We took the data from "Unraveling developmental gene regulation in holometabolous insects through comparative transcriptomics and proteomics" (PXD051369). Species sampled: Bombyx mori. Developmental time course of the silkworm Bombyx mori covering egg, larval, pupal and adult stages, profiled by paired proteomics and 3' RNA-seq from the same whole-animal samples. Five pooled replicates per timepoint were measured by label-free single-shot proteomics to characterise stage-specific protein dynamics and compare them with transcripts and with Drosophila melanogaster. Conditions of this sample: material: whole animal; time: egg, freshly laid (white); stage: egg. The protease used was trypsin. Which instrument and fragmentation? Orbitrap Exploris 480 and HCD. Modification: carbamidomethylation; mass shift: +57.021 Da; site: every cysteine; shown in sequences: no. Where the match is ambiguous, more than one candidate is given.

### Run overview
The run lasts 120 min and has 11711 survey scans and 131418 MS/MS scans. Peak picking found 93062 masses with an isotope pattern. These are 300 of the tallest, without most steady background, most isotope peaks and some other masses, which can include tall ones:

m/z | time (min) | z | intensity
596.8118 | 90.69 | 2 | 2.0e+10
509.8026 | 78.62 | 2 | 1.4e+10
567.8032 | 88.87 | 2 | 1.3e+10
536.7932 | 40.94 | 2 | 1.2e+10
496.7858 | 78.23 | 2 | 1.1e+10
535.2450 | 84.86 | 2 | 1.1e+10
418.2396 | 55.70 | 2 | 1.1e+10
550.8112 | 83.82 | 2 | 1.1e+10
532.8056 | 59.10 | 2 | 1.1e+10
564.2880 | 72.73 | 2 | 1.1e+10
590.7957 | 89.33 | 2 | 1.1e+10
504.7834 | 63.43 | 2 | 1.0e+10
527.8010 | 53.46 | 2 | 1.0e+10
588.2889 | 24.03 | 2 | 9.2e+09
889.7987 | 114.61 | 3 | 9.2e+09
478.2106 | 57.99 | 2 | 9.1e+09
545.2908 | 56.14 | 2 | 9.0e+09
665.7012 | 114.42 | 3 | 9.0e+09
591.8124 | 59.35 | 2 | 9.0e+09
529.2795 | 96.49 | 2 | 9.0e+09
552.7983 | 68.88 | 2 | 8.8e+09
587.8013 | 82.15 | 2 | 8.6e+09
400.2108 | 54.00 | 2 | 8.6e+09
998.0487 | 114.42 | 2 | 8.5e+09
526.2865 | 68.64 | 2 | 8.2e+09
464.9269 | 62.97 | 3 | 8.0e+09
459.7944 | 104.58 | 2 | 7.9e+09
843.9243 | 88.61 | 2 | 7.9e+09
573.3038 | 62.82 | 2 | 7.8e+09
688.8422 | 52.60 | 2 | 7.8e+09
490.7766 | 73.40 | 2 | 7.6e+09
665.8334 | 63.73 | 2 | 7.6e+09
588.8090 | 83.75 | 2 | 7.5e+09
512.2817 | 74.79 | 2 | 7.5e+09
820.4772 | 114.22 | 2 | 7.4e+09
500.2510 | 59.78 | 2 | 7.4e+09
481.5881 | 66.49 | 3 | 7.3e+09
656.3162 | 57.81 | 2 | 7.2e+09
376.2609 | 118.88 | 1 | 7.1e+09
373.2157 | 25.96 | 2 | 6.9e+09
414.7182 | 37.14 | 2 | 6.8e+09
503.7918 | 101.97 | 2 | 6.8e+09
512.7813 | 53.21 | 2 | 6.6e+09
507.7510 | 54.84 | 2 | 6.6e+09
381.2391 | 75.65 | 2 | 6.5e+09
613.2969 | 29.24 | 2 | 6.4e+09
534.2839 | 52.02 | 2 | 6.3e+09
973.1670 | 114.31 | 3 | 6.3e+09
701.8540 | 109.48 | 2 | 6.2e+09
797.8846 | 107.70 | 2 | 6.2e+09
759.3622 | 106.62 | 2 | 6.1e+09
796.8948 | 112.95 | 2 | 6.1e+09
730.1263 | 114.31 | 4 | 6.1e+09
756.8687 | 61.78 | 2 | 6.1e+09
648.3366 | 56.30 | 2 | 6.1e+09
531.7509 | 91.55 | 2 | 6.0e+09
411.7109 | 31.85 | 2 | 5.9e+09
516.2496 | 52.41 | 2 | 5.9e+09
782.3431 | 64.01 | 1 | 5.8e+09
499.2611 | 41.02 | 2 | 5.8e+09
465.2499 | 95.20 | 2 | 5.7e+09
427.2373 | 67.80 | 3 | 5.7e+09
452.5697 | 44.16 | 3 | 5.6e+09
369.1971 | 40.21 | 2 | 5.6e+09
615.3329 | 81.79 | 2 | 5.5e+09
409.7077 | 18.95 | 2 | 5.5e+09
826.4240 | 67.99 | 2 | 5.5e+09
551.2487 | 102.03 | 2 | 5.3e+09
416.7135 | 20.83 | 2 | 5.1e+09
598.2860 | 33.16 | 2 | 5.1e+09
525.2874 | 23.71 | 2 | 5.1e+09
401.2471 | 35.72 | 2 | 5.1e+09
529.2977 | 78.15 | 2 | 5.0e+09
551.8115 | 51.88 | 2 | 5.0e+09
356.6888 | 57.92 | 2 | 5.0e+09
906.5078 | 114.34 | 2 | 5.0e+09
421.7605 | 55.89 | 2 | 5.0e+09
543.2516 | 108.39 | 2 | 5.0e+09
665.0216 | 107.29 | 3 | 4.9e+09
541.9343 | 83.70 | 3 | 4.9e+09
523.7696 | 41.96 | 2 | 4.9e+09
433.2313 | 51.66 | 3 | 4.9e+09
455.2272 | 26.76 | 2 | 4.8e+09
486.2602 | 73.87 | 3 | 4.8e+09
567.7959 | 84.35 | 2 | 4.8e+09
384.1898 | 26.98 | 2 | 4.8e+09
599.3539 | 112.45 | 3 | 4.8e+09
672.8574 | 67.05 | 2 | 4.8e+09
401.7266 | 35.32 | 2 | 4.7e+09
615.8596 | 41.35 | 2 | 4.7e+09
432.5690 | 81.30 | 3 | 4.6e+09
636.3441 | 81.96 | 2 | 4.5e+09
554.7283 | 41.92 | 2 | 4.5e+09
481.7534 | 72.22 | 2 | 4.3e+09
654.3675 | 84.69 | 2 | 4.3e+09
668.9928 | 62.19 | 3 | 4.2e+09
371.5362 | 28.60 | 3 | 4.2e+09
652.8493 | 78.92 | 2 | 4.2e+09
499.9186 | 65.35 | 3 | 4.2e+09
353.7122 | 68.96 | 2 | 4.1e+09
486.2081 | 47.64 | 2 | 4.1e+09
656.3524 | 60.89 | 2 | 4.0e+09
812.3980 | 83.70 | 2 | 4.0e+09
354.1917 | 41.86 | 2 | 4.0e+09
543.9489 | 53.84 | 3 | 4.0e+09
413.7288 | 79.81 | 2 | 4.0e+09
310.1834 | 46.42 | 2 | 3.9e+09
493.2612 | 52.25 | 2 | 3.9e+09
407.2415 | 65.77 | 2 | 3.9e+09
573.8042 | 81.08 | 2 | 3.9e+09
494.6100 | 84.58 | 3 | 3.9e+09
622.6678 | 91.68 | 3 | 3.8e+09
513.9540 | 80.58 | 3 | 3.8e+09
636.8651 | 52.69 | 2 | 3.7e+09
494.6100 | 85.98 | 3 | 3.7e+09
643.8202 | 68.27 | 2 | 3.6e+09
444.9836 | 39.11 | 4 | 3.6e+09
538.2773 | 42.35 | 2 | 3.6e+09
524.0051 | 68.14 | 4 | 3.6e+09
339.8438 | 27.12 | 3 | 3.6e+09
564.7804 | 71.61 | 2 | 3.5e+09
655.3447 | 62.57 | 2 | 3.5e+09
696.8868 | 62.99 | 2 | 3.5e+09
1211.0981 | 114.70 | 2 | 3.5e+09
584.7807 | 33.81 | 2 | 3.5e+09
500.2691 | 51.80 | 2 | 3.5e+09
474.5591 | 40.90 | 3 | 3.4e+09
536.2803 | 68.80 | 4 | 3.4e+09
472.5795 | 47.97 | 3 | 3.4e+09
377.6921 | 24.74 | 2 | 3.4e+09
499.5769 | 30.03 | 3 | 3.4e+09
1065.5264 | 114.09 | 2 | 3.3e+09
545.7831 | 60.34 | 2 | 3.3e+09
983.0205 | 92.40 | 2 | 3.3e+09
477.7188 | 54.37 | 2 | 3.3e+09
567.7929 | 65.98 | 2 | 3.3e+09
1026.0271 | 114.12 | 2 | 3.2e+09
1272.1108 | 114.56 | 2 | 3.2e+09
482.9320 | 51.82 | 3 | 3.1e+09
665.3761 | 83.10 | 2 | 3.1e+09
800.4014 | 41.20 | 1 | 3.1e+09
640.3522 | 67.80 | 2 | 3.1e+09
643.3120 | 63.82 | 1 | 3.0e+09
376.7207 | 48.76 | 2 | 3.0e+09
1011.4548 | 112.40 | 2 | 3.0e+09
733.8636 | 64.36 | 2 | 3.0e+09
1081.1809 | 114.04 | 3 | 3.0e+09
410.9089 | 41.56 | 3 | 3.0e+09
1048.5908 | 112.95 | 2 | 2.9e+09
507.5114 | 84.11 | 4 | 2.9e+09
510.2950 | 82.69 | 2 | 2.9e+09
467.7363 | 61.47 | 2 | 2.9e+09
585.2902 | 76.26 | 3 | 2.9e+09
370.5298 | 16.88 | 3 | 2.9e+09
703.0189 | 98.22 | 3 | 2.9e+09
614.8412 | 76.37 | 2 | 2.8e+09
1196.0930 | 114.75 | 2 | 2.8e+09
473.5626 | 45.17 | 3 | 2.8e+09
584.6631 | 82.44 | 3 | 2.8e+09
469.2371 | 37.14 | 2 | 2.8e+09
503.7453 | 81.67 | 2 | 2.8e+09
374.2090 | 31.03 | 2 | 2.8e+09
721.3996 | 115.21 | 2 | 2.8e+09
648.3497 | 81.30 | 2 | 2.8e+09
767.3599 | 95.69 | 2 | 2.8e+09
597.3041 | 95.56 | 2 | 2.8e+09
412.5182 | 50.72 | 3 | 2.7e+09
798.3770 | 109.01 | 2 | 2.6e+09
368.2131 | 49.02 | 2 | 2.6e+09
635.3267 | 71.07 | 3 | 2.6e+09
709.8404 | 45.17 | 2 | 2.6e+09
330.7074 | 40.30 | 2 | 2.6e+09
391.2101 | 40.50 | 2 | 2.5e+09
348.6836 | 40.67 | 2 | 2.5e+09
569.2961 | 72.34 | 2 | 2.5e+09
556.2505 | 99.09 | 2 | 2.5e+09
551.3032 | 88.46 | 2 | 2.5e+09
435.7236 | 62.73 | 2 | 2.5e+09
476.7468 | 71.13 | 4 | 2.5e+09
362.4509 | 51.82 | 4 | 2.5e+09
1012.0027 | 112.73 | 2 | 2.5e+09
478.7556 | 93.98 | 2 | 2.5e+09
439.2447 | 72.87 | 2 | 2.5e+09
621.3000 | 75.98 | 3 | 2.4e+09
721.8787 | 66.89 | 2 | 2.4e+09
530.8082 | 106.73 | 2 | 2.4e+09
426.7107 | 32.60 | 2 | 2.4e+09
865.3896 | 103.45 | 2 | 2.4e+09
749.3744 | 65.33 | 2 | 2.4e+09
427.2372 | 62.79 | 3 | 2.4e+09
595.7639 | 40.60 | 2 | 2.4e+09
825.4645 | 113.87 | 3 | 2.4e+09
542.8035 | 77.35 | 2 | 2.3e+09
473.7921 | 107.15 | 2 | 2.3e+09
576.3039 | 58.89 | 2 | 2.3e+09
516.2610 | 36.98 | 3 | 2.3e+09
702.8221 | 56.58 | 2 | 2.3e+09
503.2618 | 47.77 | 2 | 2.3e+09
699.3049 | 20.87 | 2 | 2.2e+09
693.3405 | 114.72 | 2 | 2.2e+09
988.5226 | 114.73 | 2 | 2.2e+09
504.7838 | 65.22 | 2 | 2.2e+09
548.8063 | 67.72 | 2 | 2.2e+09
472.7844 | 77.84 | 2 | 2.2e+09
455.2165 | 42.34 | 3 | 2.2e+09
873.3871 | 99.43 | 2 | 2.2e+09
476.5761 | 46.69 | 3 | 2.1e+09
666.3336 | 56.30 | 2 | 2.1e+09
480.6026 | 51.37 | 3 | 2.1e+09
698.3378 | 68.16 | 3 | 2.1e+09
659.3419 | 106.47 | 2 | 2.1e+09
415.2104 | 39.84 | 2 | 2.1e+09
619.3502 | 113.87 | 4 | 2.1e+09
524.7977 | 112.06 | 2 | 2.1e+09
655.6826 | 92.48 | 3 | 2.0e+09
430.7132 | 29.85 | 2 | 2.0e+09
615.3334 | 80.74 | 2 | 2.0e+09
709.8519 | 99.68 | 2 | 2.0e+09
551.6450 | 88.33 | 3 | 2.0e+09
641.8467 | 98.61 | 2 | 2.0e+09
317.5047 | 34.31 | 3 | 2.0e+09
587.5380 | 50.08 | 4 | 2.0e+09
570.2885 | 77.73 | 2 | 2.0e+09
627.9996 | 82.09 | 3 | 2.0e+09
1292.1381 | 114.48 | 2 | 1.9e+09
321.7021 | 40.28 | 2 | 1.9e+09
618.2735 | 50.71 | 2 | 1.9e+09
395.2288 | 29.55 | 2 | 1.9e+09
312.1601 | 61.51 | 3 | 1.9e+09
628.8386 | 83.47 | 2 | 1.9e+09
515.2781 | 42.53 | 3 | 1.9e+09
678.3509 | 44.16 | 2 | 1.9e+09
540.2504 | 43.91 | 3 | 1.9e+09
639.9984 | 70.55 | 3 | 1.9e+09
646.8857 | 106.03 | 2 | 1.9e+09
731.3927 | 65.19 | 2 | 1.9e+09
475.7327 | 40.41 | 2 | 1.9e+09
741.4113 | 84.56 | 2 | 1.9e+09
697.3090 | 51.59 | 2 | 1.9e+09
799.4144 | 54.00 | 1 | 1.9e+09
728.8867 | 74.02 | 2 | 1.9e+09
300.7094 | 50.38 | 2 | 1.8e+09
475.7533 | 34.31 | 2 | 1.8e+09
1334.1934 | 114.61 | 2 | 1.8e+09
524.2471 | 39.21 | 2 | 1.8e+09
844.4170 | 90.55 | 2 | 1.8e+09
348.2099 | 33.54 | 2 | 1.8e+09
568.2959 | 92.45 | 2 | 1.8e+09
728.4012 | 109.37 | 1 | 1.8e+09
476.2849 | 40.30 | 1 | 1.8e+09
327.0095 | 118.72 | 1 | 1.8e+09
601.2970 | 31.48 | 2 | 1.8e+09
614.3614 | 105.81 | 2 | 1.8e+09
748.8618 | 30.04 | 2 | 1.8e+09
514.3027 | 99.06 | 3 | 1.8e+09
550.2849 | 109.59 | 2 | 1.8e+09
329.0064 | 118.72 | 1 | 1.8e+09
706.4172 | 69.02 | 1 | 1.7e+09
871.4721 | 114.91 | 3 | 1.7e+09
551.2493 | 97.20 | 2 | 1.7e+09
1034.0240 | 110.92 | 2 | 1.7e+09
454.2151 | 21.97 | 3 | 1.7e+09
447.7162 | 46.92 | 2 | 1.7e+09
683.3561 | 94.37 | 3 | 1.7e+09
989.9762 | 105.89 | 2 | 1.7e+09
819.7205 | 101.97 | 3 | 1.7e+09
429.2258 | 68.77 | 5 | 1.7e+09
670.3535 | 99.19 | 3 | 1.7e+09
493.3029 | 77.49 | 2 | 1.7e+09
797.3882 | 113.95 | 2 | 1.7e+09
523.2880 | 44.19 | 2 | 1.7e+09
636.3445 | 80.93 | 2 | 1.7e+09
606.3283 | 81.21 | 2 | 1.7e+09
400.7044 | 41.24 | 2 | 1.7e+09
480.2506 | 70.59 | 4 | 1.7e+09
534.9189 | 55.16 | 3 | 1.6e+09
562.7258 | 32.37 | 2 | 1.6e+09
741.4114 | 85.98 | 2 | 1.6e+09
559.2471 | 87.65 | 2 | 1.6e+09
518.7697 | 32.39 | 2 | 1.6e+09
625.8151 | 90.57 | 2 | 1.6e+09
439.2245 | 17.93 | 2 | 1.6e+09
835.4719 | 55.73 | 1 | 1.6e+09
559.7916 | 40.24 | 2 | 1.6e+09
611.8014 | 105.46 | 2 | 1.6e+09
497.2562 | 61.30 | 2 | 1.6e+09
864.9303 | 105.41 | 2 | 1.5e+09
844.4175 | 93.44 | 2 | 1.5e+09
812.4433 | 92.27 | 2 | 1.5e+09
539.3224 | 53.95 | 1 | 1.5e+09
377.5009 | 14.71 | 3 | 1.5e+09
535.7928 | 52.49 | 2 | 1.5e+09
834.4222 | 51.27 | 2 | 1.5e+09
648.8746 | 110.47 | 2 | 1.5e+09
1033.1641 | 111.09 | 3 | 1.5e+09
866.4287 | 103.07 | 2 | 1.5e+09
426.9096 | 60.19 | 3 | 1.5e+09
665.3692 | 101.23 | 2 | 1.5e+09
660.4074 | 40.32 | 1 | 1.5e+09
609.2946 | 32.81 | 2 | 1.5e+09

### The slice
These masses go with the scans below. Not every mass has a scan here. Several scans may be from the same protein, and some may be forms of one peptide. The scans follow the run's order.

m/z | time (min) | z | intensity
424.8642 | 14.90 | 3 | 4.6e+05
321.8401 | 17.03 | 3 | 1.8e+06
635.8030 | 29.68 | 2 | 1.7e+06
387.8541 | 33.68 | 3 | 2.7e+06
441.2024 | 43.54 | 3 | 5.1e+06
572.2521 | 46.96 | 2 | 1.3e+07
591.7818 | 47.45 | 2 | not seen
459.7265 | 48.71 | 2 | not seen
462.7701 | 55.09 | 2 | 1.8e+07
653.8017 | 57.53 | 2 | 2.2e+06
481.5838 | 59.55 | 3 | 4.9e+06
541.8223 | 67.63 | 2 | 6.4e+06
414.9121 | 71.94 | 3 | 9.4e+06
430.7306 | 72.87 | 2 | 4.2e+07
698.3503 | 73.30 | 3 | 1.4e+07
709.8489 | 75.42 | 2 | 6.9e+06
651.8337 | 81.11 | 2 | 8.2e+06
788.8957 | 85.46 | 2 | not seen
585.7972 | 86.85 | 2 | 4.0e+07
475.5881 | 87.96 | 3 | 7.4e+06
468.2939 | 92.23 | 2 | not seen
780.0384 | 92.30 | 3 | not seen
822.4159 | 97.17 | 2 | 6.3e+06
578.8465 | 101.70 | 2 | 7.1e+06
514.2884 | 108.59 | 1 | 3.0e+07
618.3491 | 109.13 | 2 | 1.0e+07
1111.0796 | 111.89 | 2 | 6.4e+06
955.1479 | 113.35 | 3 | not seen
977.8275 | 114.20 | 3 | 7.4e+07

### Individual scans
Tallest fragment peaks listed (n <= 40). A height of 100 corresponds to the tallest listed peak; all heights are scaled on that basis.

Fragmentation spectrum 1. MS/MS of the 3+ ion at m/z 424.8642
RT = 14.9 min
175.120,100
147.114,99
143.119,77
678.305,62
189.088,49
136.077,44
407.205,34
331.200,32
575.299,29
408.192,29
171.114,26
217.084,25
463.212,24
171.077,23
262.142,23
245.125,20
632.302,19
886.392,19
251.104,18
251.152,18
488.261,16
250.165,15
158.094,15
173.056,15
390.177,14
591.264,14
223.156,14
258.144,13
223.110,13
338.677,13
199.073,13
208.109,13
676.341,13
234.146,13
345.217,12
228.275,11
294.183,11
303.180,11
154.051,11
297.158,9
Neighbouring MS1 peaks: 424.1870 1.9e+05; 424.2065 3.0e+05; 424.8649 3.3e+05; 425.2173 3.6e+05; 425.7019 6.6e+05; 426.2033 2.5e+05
First choice: VASEDTDSHPSK
Match confidence: 98%
Runners-up: n/a
Source protein: Thioredoxin family Trp26 (692914, Q2F5U9)
Peak annotations:
y1+: 147.114
y2+: 234.146
y3+: 331.200
y8+: 886.392
b2+: 171.114
b3+: 258.144
a2+: 143.119

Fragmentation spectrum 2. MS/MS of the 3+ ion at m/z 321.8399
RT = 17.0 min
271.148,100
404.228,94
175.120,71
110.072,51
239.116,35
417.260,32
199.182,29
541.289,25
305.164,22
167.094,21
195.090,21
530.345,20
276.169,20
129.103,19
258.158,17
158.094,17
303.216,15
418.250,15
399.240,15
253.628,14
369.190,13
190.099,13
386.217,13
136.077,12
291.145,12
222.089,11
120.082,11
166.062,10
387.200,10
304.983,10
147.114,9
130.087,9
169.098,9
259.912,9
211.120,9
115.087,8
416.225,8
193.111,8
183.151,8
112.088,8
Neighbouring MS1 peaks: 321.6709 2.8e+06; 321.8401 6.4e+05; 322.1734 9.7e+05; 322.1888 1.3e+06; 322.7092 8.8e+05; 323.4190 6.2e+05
First choice: LPPHSADAR
Match confidence: 45%
Runners-up: something else 55%
Source protein: Microtubule-actin cross-linking factor 1 (A0A8R2R6I4), if the peptide is right
Peak annotations:
y1+: 175.120
y1-NH3+: 158.094
a2+: 183.151
imm(H): 110.072
imm(R-NH3): 112.088

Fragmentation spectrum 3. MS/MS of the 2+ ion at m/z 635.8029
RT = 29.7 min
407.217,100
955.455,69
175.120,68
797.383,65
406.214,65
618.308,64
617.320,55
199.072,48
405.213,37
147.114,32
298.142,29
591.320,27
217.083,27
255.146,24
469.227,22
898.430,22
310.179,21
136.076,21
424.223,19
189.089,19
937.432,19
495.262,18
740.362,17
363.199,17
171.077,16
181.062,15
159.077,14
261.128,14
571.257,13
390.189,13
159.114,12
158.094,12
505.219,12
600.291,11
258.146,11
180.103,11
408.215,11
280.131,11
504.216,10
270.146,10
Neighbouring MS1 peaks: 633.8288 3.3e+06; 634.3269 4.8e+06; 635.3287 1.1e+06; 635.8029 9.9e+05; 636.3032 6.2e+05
First choice: ESVGTGGSTANYK
Match confidence: 99%
Runners-up: n/a
Source protein: Alpha-amylase (A0A8R2DKI0)
Peak annotations:
y1+: 147.114
y2+: 310.179
y3+: 424.223
y4+: 495.262
y7+: 740.362
y8+: 797.383
y9+: 898.430
y10+: 955.455
b2+: 217.083
y3-H2O+: 406.214
y8-H2O++: 390.189
y10-H2O++: 469.227
b2-H2O+: 199.072
b3-H2O+: 298.142
a2+: 189.089
internal-GT: 159.077
internal-VGT: 258.146
imm(Y): 136.076

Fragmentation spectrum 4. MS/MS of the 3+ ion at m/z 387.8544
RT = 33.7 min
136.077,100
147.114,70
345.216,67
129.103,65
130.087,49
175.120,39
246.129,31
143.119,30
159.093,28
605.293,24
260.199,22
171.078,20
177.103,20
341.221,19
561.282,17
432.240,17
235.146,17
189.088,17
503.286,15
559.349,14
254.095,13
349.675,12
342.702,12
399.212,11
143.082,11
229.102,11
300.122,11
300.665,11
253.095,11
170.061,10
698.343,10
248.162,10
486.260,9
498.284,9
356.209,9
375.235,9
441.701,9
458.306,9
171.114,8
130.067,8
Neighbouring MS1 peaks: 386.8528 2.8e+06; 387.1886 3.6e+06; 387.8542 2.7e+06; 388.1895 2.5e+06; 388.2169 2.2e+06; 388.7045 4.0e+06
First choice: YVSNHEAWR
Match confidence: 99%
Runners-up: n/a
Source protein: beta-N-acetylhexosaminidase (A0A8R2AIL7)
Peak annotations:
y1+: 175.120
y3+: 432.240
y4+: 561.282
y5+: 698.343
y5++: 349.675
y7-NH3++: 441.701
a2+: 235.146
imm(Y): 136.077
imm(W): 159.093

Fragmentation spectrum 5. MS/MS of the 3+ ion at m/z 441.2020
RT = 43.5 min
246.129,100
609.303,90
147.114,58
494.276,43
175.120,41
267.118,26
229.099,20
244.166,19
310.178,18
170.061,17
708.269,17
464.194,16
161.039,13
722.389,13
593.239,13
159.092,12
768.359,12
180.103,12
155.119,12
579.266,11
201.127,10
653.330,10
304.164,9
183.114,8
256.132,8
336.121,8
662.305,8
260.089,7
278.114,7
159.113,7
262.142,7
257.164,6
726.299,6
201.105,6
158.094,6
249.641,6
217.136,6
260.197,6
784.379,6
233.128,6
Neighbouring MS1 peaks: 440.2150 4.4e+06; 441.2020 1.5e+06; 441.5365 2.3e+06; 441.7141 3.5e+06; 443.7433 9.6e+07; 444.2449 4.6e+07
First choice: WKDIADECER
Match confidence: 95%
Runners-up: n/a
Source protein: Alpha-amylase (A0A8R2DKI0)
Peak annotations:
y1+: 175.120
y2+: 304.164
y3+: 464.194
y4+: 593.239
y5+: 708.269
b2++: 158.094
imm(W): 159.092

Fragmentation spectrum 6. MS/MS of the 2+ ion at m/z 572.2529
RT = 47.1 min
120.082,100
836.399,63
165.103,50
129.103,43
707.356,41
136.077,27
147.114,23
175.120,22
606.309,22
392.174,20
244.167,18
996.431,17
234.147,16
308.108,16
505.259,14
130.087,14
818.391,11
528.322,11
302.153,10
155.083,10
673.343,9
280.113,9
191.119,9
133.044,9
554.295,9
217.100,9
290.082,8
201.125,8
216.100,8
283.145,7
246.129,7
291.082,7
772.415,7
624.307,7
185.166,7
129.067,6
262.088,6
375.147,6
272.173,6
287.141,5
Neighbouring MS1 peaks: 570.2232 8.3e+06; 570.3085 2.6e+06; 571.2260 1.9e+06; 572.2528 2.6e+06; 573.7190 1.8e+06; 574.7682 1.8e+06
First choice: FCETTIGCR
Match confidence: 99%
Runners-up: n/a
Source protein: Glycerol-3-phosphate dehydrogenase [NAD(+)] (692517, A0A8R2HLH5)
Peak annotations:
y1+: 175.120
y3+: 392.174
y4+: 505.259
y5+: 606.309
y6+: 707.356
y7+: 836.399
y8+: 996.431
b2+: 308.108
y3-NH3+: 375.147
y7-H2O+: 818.391
a2+: 280.113
internal-CE-CO: 262.088
internal-CE: 290.082
imm(F): 120.082
imm(C(cam)): 133.044

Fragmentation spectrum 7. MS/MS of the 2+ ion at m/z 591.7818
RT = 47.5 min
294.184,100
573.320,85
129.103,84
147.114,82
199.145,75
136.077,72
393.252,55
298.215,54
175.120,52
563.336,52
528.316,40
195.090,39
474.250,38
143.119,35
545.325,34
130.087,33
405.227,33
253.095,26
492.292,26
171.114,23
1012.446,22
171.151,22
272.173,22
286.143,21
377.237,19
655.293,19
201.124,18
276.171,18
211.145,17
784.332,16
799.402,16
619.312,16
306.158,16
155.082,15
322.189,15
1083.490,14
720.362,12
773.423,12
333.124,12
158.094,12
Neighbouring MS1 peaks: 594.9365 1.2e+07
First choice: VADLECANYK
Match confidence: 99%
Runners-up: n/a
Source protein: Probable ATP-dependent RNA helicase spindle-E (A0A8R2C579)
Peak annotations:
y1+: 147.114
y5+: 655.293
y6+: 784.332
y8+: 1012.446
y9+: 1083.490
b2+: 171.114
b3+: 286.143
y1-H2O+: 129.103
y1-NH3+: 130.087
a2+: 143.119
imm(Y): 136.077

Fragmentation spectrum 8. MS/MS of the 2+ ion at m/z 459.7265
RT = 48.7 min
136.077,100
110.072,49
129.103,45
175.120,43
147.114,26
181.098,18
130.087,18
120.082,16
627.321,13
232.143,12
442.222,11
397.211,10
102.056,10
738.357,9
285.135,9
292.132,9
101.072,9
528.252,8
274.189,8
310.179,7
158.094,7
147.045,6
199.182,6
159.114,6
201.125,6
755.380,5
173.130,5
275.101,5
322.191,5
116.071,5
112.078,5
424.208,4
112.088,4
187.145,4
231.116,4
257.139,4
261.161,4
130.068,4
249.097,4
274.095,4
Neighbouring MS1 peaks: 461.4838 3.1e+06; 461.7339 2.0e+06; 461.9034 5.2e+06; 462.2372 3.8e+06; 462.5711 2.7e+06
First choice: YQVMSYK
Match confidence: 99%
Runners-up: n/a
Source protein: Alpha-amylase (A0A8R2DKI0)
Peak annotations:
y1+: 147.114
y2+: 310.179
y3+: 397.211
y4+: 528.252
y5+: 627.321
y6+: 755.380
b2+: 292.132
y1-H2O+: 129.103
y1-NH3+: 130.087
y6-NH3+: 738.357
b2-NH3+: 275.101
internal-VM: 231.116
imm(Q): 101.072
imm(Y): 136.077

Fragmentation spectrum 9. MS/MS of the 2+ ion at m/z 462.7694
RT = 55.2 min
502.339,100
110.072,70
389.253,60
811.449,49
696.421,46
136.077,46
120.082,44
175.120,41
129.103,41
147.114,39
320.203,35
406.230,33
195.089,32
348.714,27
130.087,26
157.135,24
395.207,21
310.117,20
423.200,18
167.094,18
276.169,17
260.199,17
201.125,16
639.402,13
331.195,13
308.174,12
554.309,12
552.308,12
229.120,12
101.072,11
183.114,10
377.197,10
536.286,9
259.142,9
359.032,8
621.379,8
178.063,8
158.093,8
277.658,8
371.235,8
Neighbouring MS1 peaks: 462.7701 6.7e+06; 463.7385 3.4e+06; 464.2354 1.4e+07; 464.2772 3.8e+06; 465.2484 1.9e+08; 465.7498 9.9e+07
First choice: no peptide assigned

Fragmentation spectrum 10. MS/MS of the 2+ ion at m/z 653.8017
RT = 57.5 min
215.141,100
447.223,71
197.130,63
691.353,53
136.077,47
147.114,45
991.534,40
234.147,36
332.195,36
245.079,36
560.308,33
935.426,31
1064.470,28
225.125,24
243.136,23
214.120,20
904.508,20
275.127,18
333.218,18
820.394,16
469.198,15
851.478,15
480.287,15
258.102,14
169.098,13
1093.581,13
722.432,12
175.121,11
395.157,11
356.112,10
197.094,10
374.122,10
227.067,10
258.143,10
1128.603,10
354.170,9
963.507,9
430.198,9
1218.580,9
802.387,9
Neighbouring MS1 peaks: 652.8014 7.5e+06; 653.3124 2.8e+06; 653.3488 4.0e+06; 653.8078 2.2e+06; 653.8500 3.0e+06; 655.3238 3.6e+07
First choice: ELEDEMLN[+0.9840]GQK
Match confidence: 99%
Runners-up: n/a
Source protein: Glycerol-3-phosphate dehydrogenase [NAD(+)] (692517, A0A8R2HLH5)
Peak annotations:
y1+: 147.114
y3+: 332.195
y4+: 447.223
y5+: 560.308
y6+: 691.353
y7+: 820.394
y8+: 935.426
y9+: 1064.470
b2+: 243.136
y4-NH3+: 430.198
y7-H2O+: 802.387
b2-H2O+: 225.125
b3-H2O+: 354.170
b4-H2O+: 469.198
a2+: 215.141
internal-ED-H2O: 227.067
internal-ED: 245.079
internal-EDE-H2O: 356.112
internal-EDE: 374.122

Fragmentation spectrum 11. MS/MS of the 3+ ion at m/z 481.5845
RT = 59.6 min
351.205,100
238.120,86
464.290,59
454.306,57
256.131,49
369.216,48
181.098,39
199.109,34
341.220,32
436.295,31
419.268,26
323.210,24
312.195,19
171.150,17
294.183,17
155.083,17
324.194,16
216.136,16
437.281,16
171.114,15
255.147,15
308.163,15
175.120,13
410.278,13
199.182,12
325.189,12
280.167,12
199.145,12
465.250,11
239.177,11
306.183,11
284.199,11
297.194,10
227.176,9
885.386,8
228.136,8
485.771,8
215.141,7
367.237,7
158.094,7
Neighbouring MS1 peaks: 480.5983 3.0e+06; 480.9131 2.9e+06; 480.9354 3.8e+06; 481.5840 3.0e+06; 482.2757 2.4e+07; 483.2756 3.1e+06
First choice: VVVFIDNHDTQR
Match confidence: 90%
Runners-up: n/a
Source protein: Alpha-amylase (A0A8R2DKI0)
Peak annotations:
y1+: 175.120
y7+: 885.386
b2+: 199.145
y1-NH3+: 158.094
a2+: 171.150

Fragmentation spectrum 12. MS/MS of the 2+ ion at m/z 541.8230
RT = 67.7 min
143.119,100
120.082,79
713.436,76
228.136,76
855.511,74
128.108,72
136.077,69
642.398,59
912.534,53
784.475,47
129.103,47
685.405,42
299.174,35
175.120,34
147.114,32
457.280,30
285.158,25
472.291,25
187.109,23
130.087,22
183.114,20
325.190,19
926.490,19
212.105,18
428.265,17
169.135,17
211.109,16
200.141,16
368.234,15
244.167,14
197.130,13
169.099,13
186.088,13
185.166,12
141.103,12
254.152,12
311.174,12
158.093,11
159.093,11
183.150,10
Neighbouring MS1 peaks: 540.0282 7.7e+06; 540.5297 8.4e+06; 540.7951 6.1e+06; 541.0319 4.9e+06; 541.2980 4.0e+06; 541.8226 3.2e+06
First choice: LNAAAGISPLR
Match confidence: 99%
Runners-up: n/a
Source protein: beta-N-acetylhexosaminidase (A0A8R2AIL7)
Peak annotations:
y1+: 175.120
y4+: 472.291
y6+: 642.398
y7+: 713.436
y8+: 784.475
y9+: 855.511
b2+: 228.136
b3+: 299.174
y1-NH3+: 158.093
y3-NH3+: 368.234
b2-NH3+: 211.109
a2+: 200.141

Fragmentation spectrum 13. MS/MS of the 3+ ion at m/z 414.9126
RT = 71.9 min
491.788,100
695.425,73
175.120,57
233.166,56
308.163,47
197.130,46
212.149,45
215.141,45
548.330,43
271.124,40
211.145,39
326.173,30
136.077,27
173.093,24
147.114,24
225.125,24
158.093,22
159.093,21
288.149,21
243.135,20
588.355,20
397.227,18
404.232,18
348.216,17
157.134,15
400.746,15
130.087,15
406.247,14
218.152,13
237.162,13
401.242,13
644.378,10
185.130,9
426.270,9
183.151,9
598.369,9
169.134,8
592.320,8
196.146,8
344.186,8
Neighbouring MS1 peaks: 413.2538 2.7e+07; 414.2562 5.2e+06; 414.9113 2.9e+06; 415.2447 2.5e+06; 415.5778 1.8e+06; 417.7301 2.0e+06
First choice: FIMRPPQVVR
Match confidence: 99%
Runners-up: n/a
Source protein: Eukaryotic translation initiation factor 2 subunit 2 (733143, Q0ZB78)
Peak annotations:
y1+: 175.120
y5+: 598.369
y6+: 695.425
y6++: 348.216
y7++: 426.270
y8++: 491.788
y9++: 548.330
y1-NH3+: 158.093
a2+: 233.166

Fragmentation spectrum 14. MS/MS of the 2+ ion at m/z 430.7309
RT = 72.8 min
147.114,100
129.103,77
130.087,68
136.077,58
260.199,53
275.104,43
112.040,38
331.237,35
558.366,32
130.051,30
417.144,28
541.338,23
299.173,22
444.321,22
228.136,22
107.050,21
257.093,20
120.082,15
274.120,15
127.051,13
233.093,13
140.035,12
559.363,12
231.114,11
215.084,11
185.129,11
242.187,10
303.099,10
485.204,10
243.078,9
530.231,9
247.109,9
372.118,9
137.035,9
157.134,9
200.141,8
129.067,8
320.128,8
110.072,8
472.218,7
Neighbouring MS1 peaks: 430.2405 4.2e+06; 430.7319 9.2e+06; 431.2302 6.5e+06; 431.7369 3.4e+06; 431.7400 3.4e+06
First choice: WDDLLAK
Match confidence: 80%
Runners-up: something else 20%
Source protein: Microtubule-actin cross-linking factor 1 (A0A8R2R6I4), if the peptide is right
Peak annotations:
y1+: 147.114
y3+: 331.237
y4+: 444.321
b3+: 417.144
b4+: 530.231
y1-H2O+: 129.103
y1-NH3+: 130.087
y2-H2O+: 200.141
y5-H2O+: 541.338
a2+: 274.120

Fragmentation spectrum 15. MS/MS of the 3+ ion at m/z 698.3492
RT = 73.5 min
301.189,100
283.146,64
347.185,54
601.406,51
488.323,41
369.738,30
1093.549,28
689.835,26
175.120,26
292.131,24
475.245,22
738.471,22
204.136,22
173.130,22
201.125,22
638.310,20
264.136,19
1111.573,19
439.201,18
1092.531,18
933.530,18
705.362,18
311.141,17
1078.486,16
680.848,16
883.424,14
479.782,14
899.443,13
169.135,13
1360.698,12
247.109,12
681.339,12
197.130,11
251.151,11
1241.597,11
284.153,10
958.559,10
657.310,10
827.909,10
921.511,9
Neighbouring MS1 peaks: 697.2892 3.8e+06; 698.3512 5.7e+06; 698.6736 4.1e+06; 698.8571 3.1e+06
First choice: unassigned

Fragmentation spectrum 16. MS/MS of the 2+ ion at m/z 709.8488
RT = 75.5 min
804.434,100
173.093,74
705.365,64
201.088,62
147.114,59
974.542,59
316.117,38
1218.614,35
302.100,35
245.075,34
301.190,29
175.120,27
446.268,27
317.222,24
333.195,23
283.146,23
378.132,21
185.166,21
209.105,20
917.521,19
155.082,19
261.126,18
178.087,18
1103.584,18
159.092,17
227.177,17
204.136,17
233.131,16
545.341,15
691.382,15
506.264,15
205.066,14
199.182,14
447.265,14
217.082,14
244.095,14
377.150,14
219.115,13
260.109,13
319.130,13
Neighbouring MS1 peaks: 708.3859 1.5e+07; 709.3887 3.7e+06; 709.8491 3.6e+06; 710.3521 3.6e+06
First choice: AEDEGIVCVEGIK
Match confidence: 99%
Runners-up: n/a
Source protein: Dihydrolipoyl dehydrogenase (692608, Q8MUB0)
Peak annotations:
y1+: 147.114
y3+: 317.222
y4+: 446.268
y6+: 705.365
y7+: 804.434
y8+: 917.521
y9+: 974.542
y10+: 1103.584
y11+: 1218.614
b2+: 201.088
b3+: 316.117
a2+: 173.093
internal-VC: 260.109
internal-DEG: 302.100

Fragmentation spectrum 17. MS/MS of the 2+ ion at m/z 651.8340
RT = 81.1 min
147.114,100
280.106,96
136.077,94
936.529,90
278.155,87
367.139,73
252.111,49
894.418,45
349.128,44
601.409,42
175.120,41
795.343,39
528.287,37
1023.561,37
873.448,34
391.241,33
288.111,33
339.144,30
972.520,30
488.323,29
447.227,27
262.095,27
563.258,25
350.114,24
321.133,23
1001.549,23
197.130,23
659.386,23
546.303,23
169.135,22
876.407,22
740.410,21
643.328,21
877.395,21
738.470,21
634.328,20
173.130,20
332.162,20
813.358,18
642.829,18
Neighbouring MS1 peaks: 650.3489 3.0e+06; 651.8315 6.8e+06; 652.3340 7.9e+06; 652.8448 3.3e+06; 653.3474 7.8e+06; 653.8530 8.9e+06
First choice: unknown

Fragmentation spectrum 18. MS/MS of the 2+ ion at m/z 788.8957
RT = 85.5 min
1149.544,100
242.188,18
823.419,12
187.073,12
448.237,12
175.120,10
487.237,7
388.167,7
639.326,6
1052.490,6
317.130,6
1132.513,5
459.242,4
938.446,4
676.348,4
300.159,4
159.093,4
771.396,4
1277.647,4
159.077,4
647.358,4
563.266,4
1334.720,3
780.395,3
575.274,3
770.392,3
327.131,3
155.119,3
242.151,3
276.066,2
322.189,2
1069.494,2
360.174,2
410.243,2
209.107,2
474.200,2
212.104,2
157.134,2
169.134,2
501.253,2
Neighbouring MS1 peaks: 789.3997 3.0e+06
First choice: GELKPNDFIDCIR
Match confidence: 99%
Runners-up: n/a
Source protein: Glycerol-3-phosphate dehydrogenase [NAD(+)] (692517, A0A8R2HLH5)
Peak annotations:
y1+: 175.120
y3+: 448.237
y4+: 563.266
y5+: 676.348
y6+: 823.419
y7+: 938.446
y8+: 1052.490
y9+: 1149.544
y9++: 575.274
y10+: 1277.647
y10++: 639.326
b2+: 187.073
b3+: 300.159
y9-NH3+: 1132.513
b4-H2O+: 410.243
a2+: 159.077
internal-PN: 212.104
internal-LK: 242.188
internal-DC: 276.066
internal-PND: 327.131
internal-PNDF: 474.200

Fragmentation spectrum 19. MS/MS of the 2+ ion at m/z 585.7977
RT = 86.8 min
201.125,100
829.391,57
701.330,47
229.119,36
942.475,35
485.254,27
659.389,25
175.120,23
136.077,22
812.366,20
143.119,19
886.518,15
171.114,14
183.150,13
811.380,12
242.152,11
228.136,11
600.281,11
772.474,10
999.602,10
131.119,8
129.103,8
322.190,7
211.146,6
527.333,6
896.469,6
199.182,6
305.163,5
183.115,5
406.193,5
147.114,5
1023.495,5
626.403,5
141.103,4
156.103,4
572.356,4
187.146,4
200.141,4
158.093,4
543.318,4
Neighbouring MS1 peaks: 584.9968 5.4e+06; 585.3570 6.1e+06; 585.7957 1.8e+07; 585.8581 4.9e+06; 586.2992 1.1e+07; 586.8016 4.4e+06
First choice: DIIQTDYFR
Match confidence: 99%
Runners-up: n/a
Source protein: Glycerol-3-phosphate dehydrogenase [NAD(+)] (692517, A0A8R2HLH5)
Peak annotations:
y1+: 175.120
y2+: 322.190
y3+: 485.254
y4+: 600.281
y5+: 701.330
y6+: 829.391
y7+: 942.475
b2+: 229.119
y1-NH3+: 158.093
y2-NH3+: 305.163
y6-H2O+: 811.380
y6-NH3+: 812.366
y6-H2O++: 406.193
a2+: 201.125
internal-IQ: 242.152
imm(Y): 136.077
Probably co-isolated: AVLNISQVVAR, charge 2, m/z 585.36; its peaks: b2+ 171.114, y5+ 572.356, y6+ 659.389, y7+ 772.474, y8+ 886.518, y9+ 999.602

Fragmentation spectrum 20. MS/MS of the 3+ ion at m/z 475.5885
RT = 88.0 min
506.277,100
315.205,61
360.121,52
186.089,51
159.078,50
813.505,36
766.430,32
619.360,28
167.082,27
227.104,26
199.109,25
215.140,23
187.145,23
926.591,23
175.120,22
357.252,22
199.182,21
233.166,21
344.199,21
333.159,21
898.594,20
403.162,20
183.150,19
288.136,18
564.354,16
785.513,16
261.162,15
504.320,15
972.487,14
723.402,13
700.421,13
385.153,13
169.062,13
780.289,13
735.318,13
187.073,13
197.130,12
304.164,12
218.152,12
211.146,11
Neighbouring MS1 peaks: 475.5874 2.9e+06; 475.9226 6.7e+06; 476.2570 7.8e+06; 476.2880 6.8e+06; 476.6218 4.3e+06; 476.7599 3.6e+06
First choice: LPEIDDTHFPLK
Match confidence: 90%
Runners-up: n/a
Source protein: Probable ATP-dependent RNA helicase spindle-E (A0A8R2C579)
Peak annotations:
y3+: 357.252
y4+: 504.320
y8+: 972.487
b2+: 211.146
a2+: 183.150

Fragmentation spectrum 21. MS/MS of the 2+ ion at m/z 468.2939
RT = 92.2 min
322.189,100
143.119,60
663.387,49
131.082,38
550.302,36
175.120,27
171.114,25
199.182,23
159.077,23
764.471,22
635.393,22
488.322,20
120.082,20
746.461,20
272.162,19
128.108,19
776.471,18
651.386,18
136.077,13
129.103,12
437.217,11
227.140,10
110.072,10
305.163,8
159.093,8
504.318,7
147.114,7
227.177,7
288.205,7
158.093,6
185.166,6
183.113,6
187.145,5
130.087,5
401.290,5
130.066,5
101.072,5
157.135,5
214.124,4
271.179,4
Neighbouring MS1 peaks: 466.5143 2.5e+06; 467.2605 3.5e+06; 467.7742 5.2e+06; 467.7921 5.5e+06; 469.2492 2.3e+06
First choice: IGLYVNKK isolated at M+1
Match confidence: 98%
Runners-up: n/a
Source protein: Large ribosomal subunit protein mL44 (A0A8R2M326)
Peak annotations:
y1+: 147.114
y4+: 488.322
y5+: 651.386
y6+: 764.471
b2+: 171.114
y1-H2O+: 129.103
y1-NH3+: 130.087
a2+: 143.119
imm(Y): 136.077

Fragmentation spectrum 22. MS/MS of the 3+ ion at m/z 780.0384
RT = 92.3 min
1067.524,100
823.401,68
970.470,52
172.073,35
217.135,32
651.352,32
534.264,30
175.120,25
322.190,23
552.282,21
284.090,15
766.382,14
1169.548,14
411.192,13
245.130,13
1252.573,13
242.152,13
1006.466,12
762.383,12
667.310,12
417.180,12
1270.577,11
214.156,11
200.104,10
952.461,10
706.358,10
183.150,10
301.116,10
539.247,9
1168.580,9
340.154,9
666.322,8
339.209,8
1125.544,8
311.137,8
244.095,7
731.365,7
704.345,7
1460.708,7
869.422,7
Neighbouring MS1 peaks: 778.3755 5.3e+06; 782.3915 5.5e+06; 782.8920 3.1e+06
First choice: GNEPIQHTEYTPFGDVTEFR isolated at M+1
Match confidence: 99%
Runners-up: n/a
Source protein: Alpha-amylase (A0A8R2DKI0)
Peak annotations:
y1+: 175.120
y2+: 322.190
y4+: 552.282
y5+: 651.352
y6+: 766.382
y7+: 823.401
y8+: 970.470
y9+: 1067.524
y9++: 534.264
y10+: 1168.580
y11++: 666.322
b2+: 172.073
b3+: 301.116
b9+: 1006.466
b11+: 1270.577
y8-H2O+: 952.461
b3-NH3+: 284.090
b11-H2O+: 1252.573
internal-IQ-CO: 214.156
internal-PF-CO: 217.135
internal-IQ: 242.152
internal-NE: 244.095
internal-PF: 245.130
internal-PFGD: 417.180
internal-PIQHTE: 706.358

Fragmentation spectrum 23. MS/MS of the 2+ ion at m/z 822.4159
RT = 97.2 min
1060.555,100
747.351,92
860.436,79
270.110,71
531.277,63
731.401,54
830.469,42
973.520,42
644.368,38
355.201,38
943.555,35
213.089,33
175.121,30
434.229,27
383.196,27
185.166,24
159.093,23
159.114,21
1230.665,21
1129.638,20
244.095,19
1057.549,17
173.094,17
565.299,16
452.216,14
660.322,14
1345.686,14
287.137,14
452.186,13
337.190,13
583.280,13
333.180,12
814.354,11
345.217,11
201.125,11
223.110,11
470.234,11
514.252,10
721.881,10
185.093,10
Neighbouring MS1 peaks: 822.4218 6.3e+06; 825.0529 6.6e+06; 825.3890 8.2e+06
First choice: AAAGDEWLVSPITGEK
Match confidence: 90%
Runners-up: n/a
Source protein: Splicing factor 3A subunit 1 (A0A8R2ALF7)
Peak annotations:
y3+: 333.180
y4+: 434.229
y6+: 644.368
y7+: 731.401
y8+: 830.469
y9+: 943.555
y10+: 1129.638
internal-AGD: 244.095
imm(W): 159.093
Probably co-isolated: EAPDGLSLLSEPVCR, charge 2, m/z 821.91; its peaks: y1+ 175.121, y4+ 531.277, b6+ 583.280, y5+ 660.322, y6+ 747.351, y7+ 860.436, y8+ 973.520, y9+ 1060.555, y11+ 1230.665, y12+ 1345.686

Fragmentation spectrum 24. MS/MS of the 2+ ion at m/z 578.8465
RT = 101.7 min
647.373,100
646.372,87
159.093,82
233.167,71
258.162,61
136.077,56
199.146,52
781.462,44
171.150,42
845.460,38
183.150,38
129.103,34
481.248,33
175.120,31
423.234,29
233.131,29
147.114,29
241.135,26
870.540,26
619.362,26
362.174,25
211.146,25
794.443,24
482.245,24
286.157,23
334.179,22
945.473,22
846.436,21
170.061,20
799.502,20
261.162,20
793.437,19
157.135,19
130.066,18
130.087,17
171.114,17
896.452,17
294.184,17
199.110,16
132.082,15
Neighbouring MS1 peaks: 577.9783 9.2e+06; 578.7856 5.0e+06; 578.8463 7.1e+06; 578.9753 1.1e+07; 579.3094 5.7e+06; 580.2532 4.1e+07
First choice: WVAPTLVELK isolated at M+1
Match confidence: 50%
Runners-up: VVLPELAM[+15.9949]LR 20%; something else 30%
The evidence is split between these peptides.
Source protein: Large ribosomal subunit protein mL44 (A0A8R2M326), if the peptide is right
Peak annotations (first sequence):
y1+: 147.114
y7+: 799.502
y8+: 870.540
b2+: 286.157
y1-H2O+: 129.103
y1-NH3+: 130.087
a2+: 258.162
imm(W): 159.093

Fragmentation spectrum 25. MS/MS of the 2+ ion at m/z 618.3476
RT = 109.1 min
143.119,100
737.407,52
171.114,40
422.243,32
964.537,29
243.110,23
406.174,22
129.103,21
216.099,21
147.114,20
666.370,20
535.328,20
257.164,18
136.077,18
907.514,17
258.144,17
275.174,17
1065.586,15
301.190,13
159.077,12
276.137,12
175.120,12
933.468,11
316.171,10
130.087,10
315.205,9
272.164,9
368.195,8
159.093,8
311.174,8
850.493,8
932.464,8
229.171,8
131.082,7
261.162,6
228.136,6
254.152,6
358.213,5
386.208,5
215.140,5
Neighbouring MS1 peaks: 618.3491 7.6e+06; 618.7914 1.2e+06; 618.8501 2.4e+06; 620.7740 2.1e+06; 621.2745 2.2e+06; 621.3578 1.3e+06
First choice: GLTGGIAMLFQK
Match confidence: 99%
Runners-up: n/a
Source protein: Dihydrolipoyl dehydrogenase (692608, Q8MUB0)
Peak annotations:
y1+: 147.114
y2+: 275.174
y3+: 422.243
y4+: 535.328
y5+: 666.370
y6+: 737.407
y7+: 850.493
y8+: 907.514
y9+: 964.537
y10+: 1065.586
b2+: 171.114
b3+: 272.164
b5+: 386.208
y1-H2O+: 129.103
y1-NH3+: 130.087
y2-H2O+: 257.164
y2-NH3+: 258.144
b3-H2O+: 254.152
b4-H2O+: 311.174
b5-H2O+: 368.195
a2+: 143.119
a5+: 358.213
internal-TG-CO: 131.082
internal-TG: 159.077
internal-LT: 215.140
internal-TGG: 216.099
internal-GGI: 228.136
internal-LF: 261.162
internal-FQ: 276.137
internal-IAM: 316.171

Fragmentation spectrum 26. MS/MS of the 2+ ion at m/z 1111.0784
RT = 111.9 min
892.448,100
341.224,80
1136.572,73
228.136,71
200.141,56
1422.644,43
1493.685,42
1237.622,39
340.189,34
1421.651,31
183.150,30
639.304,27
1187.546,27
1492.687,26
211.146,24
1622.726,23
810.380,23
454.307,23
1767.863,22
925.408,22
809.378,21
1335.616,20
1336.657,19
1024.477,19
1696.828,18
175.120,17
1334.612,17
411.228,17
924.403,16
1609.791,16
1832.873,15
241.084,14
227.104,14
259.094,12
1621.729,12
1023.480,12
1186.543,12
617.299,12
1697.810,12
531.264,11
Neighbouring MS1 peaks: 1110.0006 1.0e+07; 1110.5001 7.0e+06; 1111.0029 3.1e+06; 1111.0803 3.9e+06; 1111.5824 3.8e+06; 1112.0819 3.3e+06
First choice: NILIASGSEVTPFPGVTFDEK
Match confidence: 99%
Runners-up: n/a
Source protein: Dihydrolipoyl dehydrogenase (692608, Q8MUB0)
Peak annotations:
y5+: 639.304
y8+: 892.448
y10+: 1136.572
y11+: 1237.622
y15+: 1609.791
y16+: 1696.828
y17+: 1767.863
b2+: 228.136
b3+: 341.224
b4+: 454.307
a2+: 200.141
internal-PGVTFD: 617.299

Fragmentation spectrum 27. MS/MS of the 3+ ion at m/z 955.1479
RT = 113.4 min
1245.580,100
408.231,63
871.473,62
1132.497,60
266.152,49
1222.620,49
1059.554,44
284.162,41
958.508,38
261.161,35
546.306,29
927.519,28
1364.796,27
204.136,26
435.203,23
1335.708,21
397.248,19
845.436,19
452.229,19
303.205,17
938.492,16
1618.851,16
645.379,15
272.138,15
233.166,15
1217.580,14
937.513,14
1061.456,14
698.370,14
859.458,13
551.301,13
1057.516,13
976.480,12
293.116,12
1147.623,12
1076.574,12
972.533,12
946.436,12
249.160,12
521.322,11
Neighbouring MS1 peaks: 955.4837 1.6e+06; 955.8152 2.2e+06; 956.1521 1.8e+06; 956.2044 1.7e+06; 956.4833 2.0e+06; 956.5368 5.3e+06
First choice: GMPVHFNYDAIPSVIYTSPEVGWVGK
Match confidence: 99%
Runners-up: n/a
Source protein: Dihydrolipoyl dehydrogenase (692608, Q8MUB0)
Peak annotations:
y2+: 204.136
y3+: 303.205
y5+: 546.306
y6+: 645.379
y8+: 871.473
y9+: 958.508
y10+: 1059.554
y11+: 1222.620
y12+: 1335.708
y15+: 1618.851
b8+: 946.436
b9+: 1061.456
b10+: 1132.497
b11+: 1245.580
a11+: 1217.580
internal-PSV-H2O: 266.152
internal-PSV: 284.162
internal-IPSV: 397.248

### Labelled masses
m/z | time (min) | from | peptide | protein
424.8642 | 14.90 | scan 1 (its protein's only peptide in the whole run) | VASEDTDSHPSK | Thioredoxin family Trp26 (Q2F5U9) (rests on one peptide)
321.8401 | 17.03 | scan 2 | LPPHSADAR (only a guess) | Microtubule-actin cross-linking factor 1 (A0A8R2R6I4), if the peptide is right
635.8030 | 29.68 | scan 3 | ESVGTGGSTANYK | Alpha-amylase (A0A8R2DKI0)
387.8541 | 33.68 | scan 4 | YVSNHEAWR | beta-N-acetylhexosaminidase (A0A8R2AIL7)
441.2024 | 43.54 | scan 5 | WKDIADECER | Alpha-amylase (A0A8R2DKI0)
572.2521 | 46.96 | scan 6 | FCETTIGCR | Glycerol-3-phosphate dehydrogenase [NAD(+)] (A0A8R2HLH5)
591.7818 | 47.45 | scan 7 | VADLECANYK | Probable ATP-dependent RNA helicase spindle-E (A0A8R2C579)
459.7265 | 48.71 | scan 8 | YQVMSYK | Alpha-amylase (A0A8R2DKI0)
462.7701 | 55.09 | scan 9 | unknown | -
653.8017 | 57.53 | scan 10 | ELEDEMLN[+0.9840]GQK | Glycerol-3-phosphate dehydrogenase [NAD(+)] (A0A8R2HLH5)
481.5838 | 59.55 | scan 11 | VVVFIDNHDTQR | Alpha-amylase (A0A8R2DKI0)
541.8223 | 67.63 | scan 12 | LNAAAGISPLR | beta-N-acetylhexosaminidase (A0A8R2AIL7)
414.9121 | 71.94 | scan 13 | FIMRPPQVVR | Eukaryotic translation initiation factor 2 subunit 2 (Q0ZB78)
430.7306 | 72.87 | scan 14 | WDDLLAK (uncertain) | Microtubule-actin cross-linking factor 1 (A0A8R2R6I4), if the peptide is right
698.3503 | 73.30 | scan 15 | unknown | -
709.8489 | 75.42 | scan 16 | AEDEGIVCVEGIK | Dihydrolipoyl dehydrogenase (Q8MUB0)
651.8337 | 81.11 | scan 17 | unknown | -
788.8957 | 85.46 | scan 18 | GELKPNDFIDCIR | Glycerol-3-phosphate dehydrogenase [NAD(+)] (A0A8R2HLH5)
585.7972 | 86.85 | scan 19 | DIIQTDYFR | Glycerol-3-phosphate dehydrogenase [NAD(+)] (A0A8R2HLH5)
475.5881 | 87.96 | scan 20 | LPEIDDTHFPLK | Probable ATP-dependent RNA helicase spindle-E (A0A8R2C579)
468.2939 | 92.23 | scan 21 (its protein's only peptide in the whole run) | IGLYVNKK isolated at M+1 | Large ribosomal subunit protein mL44 (A0A8R2M326) (rests on one peptide)
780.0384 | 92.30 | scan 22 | GNEPIQHTEYTPFGDVTEFR isolated at M+1 | Alpha-amylase (A0A8R2DKI0)
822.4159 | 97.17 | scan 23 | AAAGDEWLVSPITGEK | Splicing factor 3A subunit 1 (A0A8R2ALF7)
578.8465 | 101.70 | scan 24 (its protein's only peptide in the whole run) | WVAPTLVELK isolated at M+1 (only a guess) | Large ribosomal subunit protein mL44 (A0A8R2M326), if the peptide is right (rests on one peptide)
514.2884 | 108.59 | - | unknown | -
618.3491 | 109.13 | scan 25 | GLTGGIAMLFQK | Dihydrolipoyl dehydrogenase (Q8MUB0)
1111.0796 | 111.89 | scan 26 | NILIASGSEVTPFPGVTFDEK | Dihydrolipoyl dehydrogenase (Q8MUB0)
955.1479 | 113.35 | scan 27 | GMPVHFNYDAIPSVIYTSPEVGWVGK | Dihydrolipoyl dehydrogenase (Q8MUB0)
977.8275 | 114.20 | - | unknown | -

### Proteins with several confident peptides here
- Scans 3, 5, 8, 11 and 22: 5 peptides of Alpha-amylase (A0A8R2DKI0). These scans cover residues 41-50, 84-90, 130-142, 254-273 and 306-317 of its 505 residues.
- Scans 4 and 12: 2 peptides of beta-N-acetylhexosaminidase (A0A8R2AIL7). These scans cover residues 269-277 and 451-461 of its 466 residues.
- Scans 6, 10, 18 and 19: 4 peptides of Glycerol-3-phosphate dehydrogenase [NAD(+)] (692517, A0A8R2HLH5). These scans cover residues 166-174, 184-192, 290-300 and 335-347 of its 365 residues.
- Scans 7 and 20: 2 peptides of Probable ATP-dependent RNA helicase spindle-E (A0A8R2C579). These scans cover residues 409-418 and 898-909 of its 1443 residues.
- Scans 16, 25, 26 and 27: 4 peptides of Dihydrolipoyl dehydrogenase (692608, Q8MUB0). These scans cover residues 122-133, 166-186 and 353-391 of its 496 residues.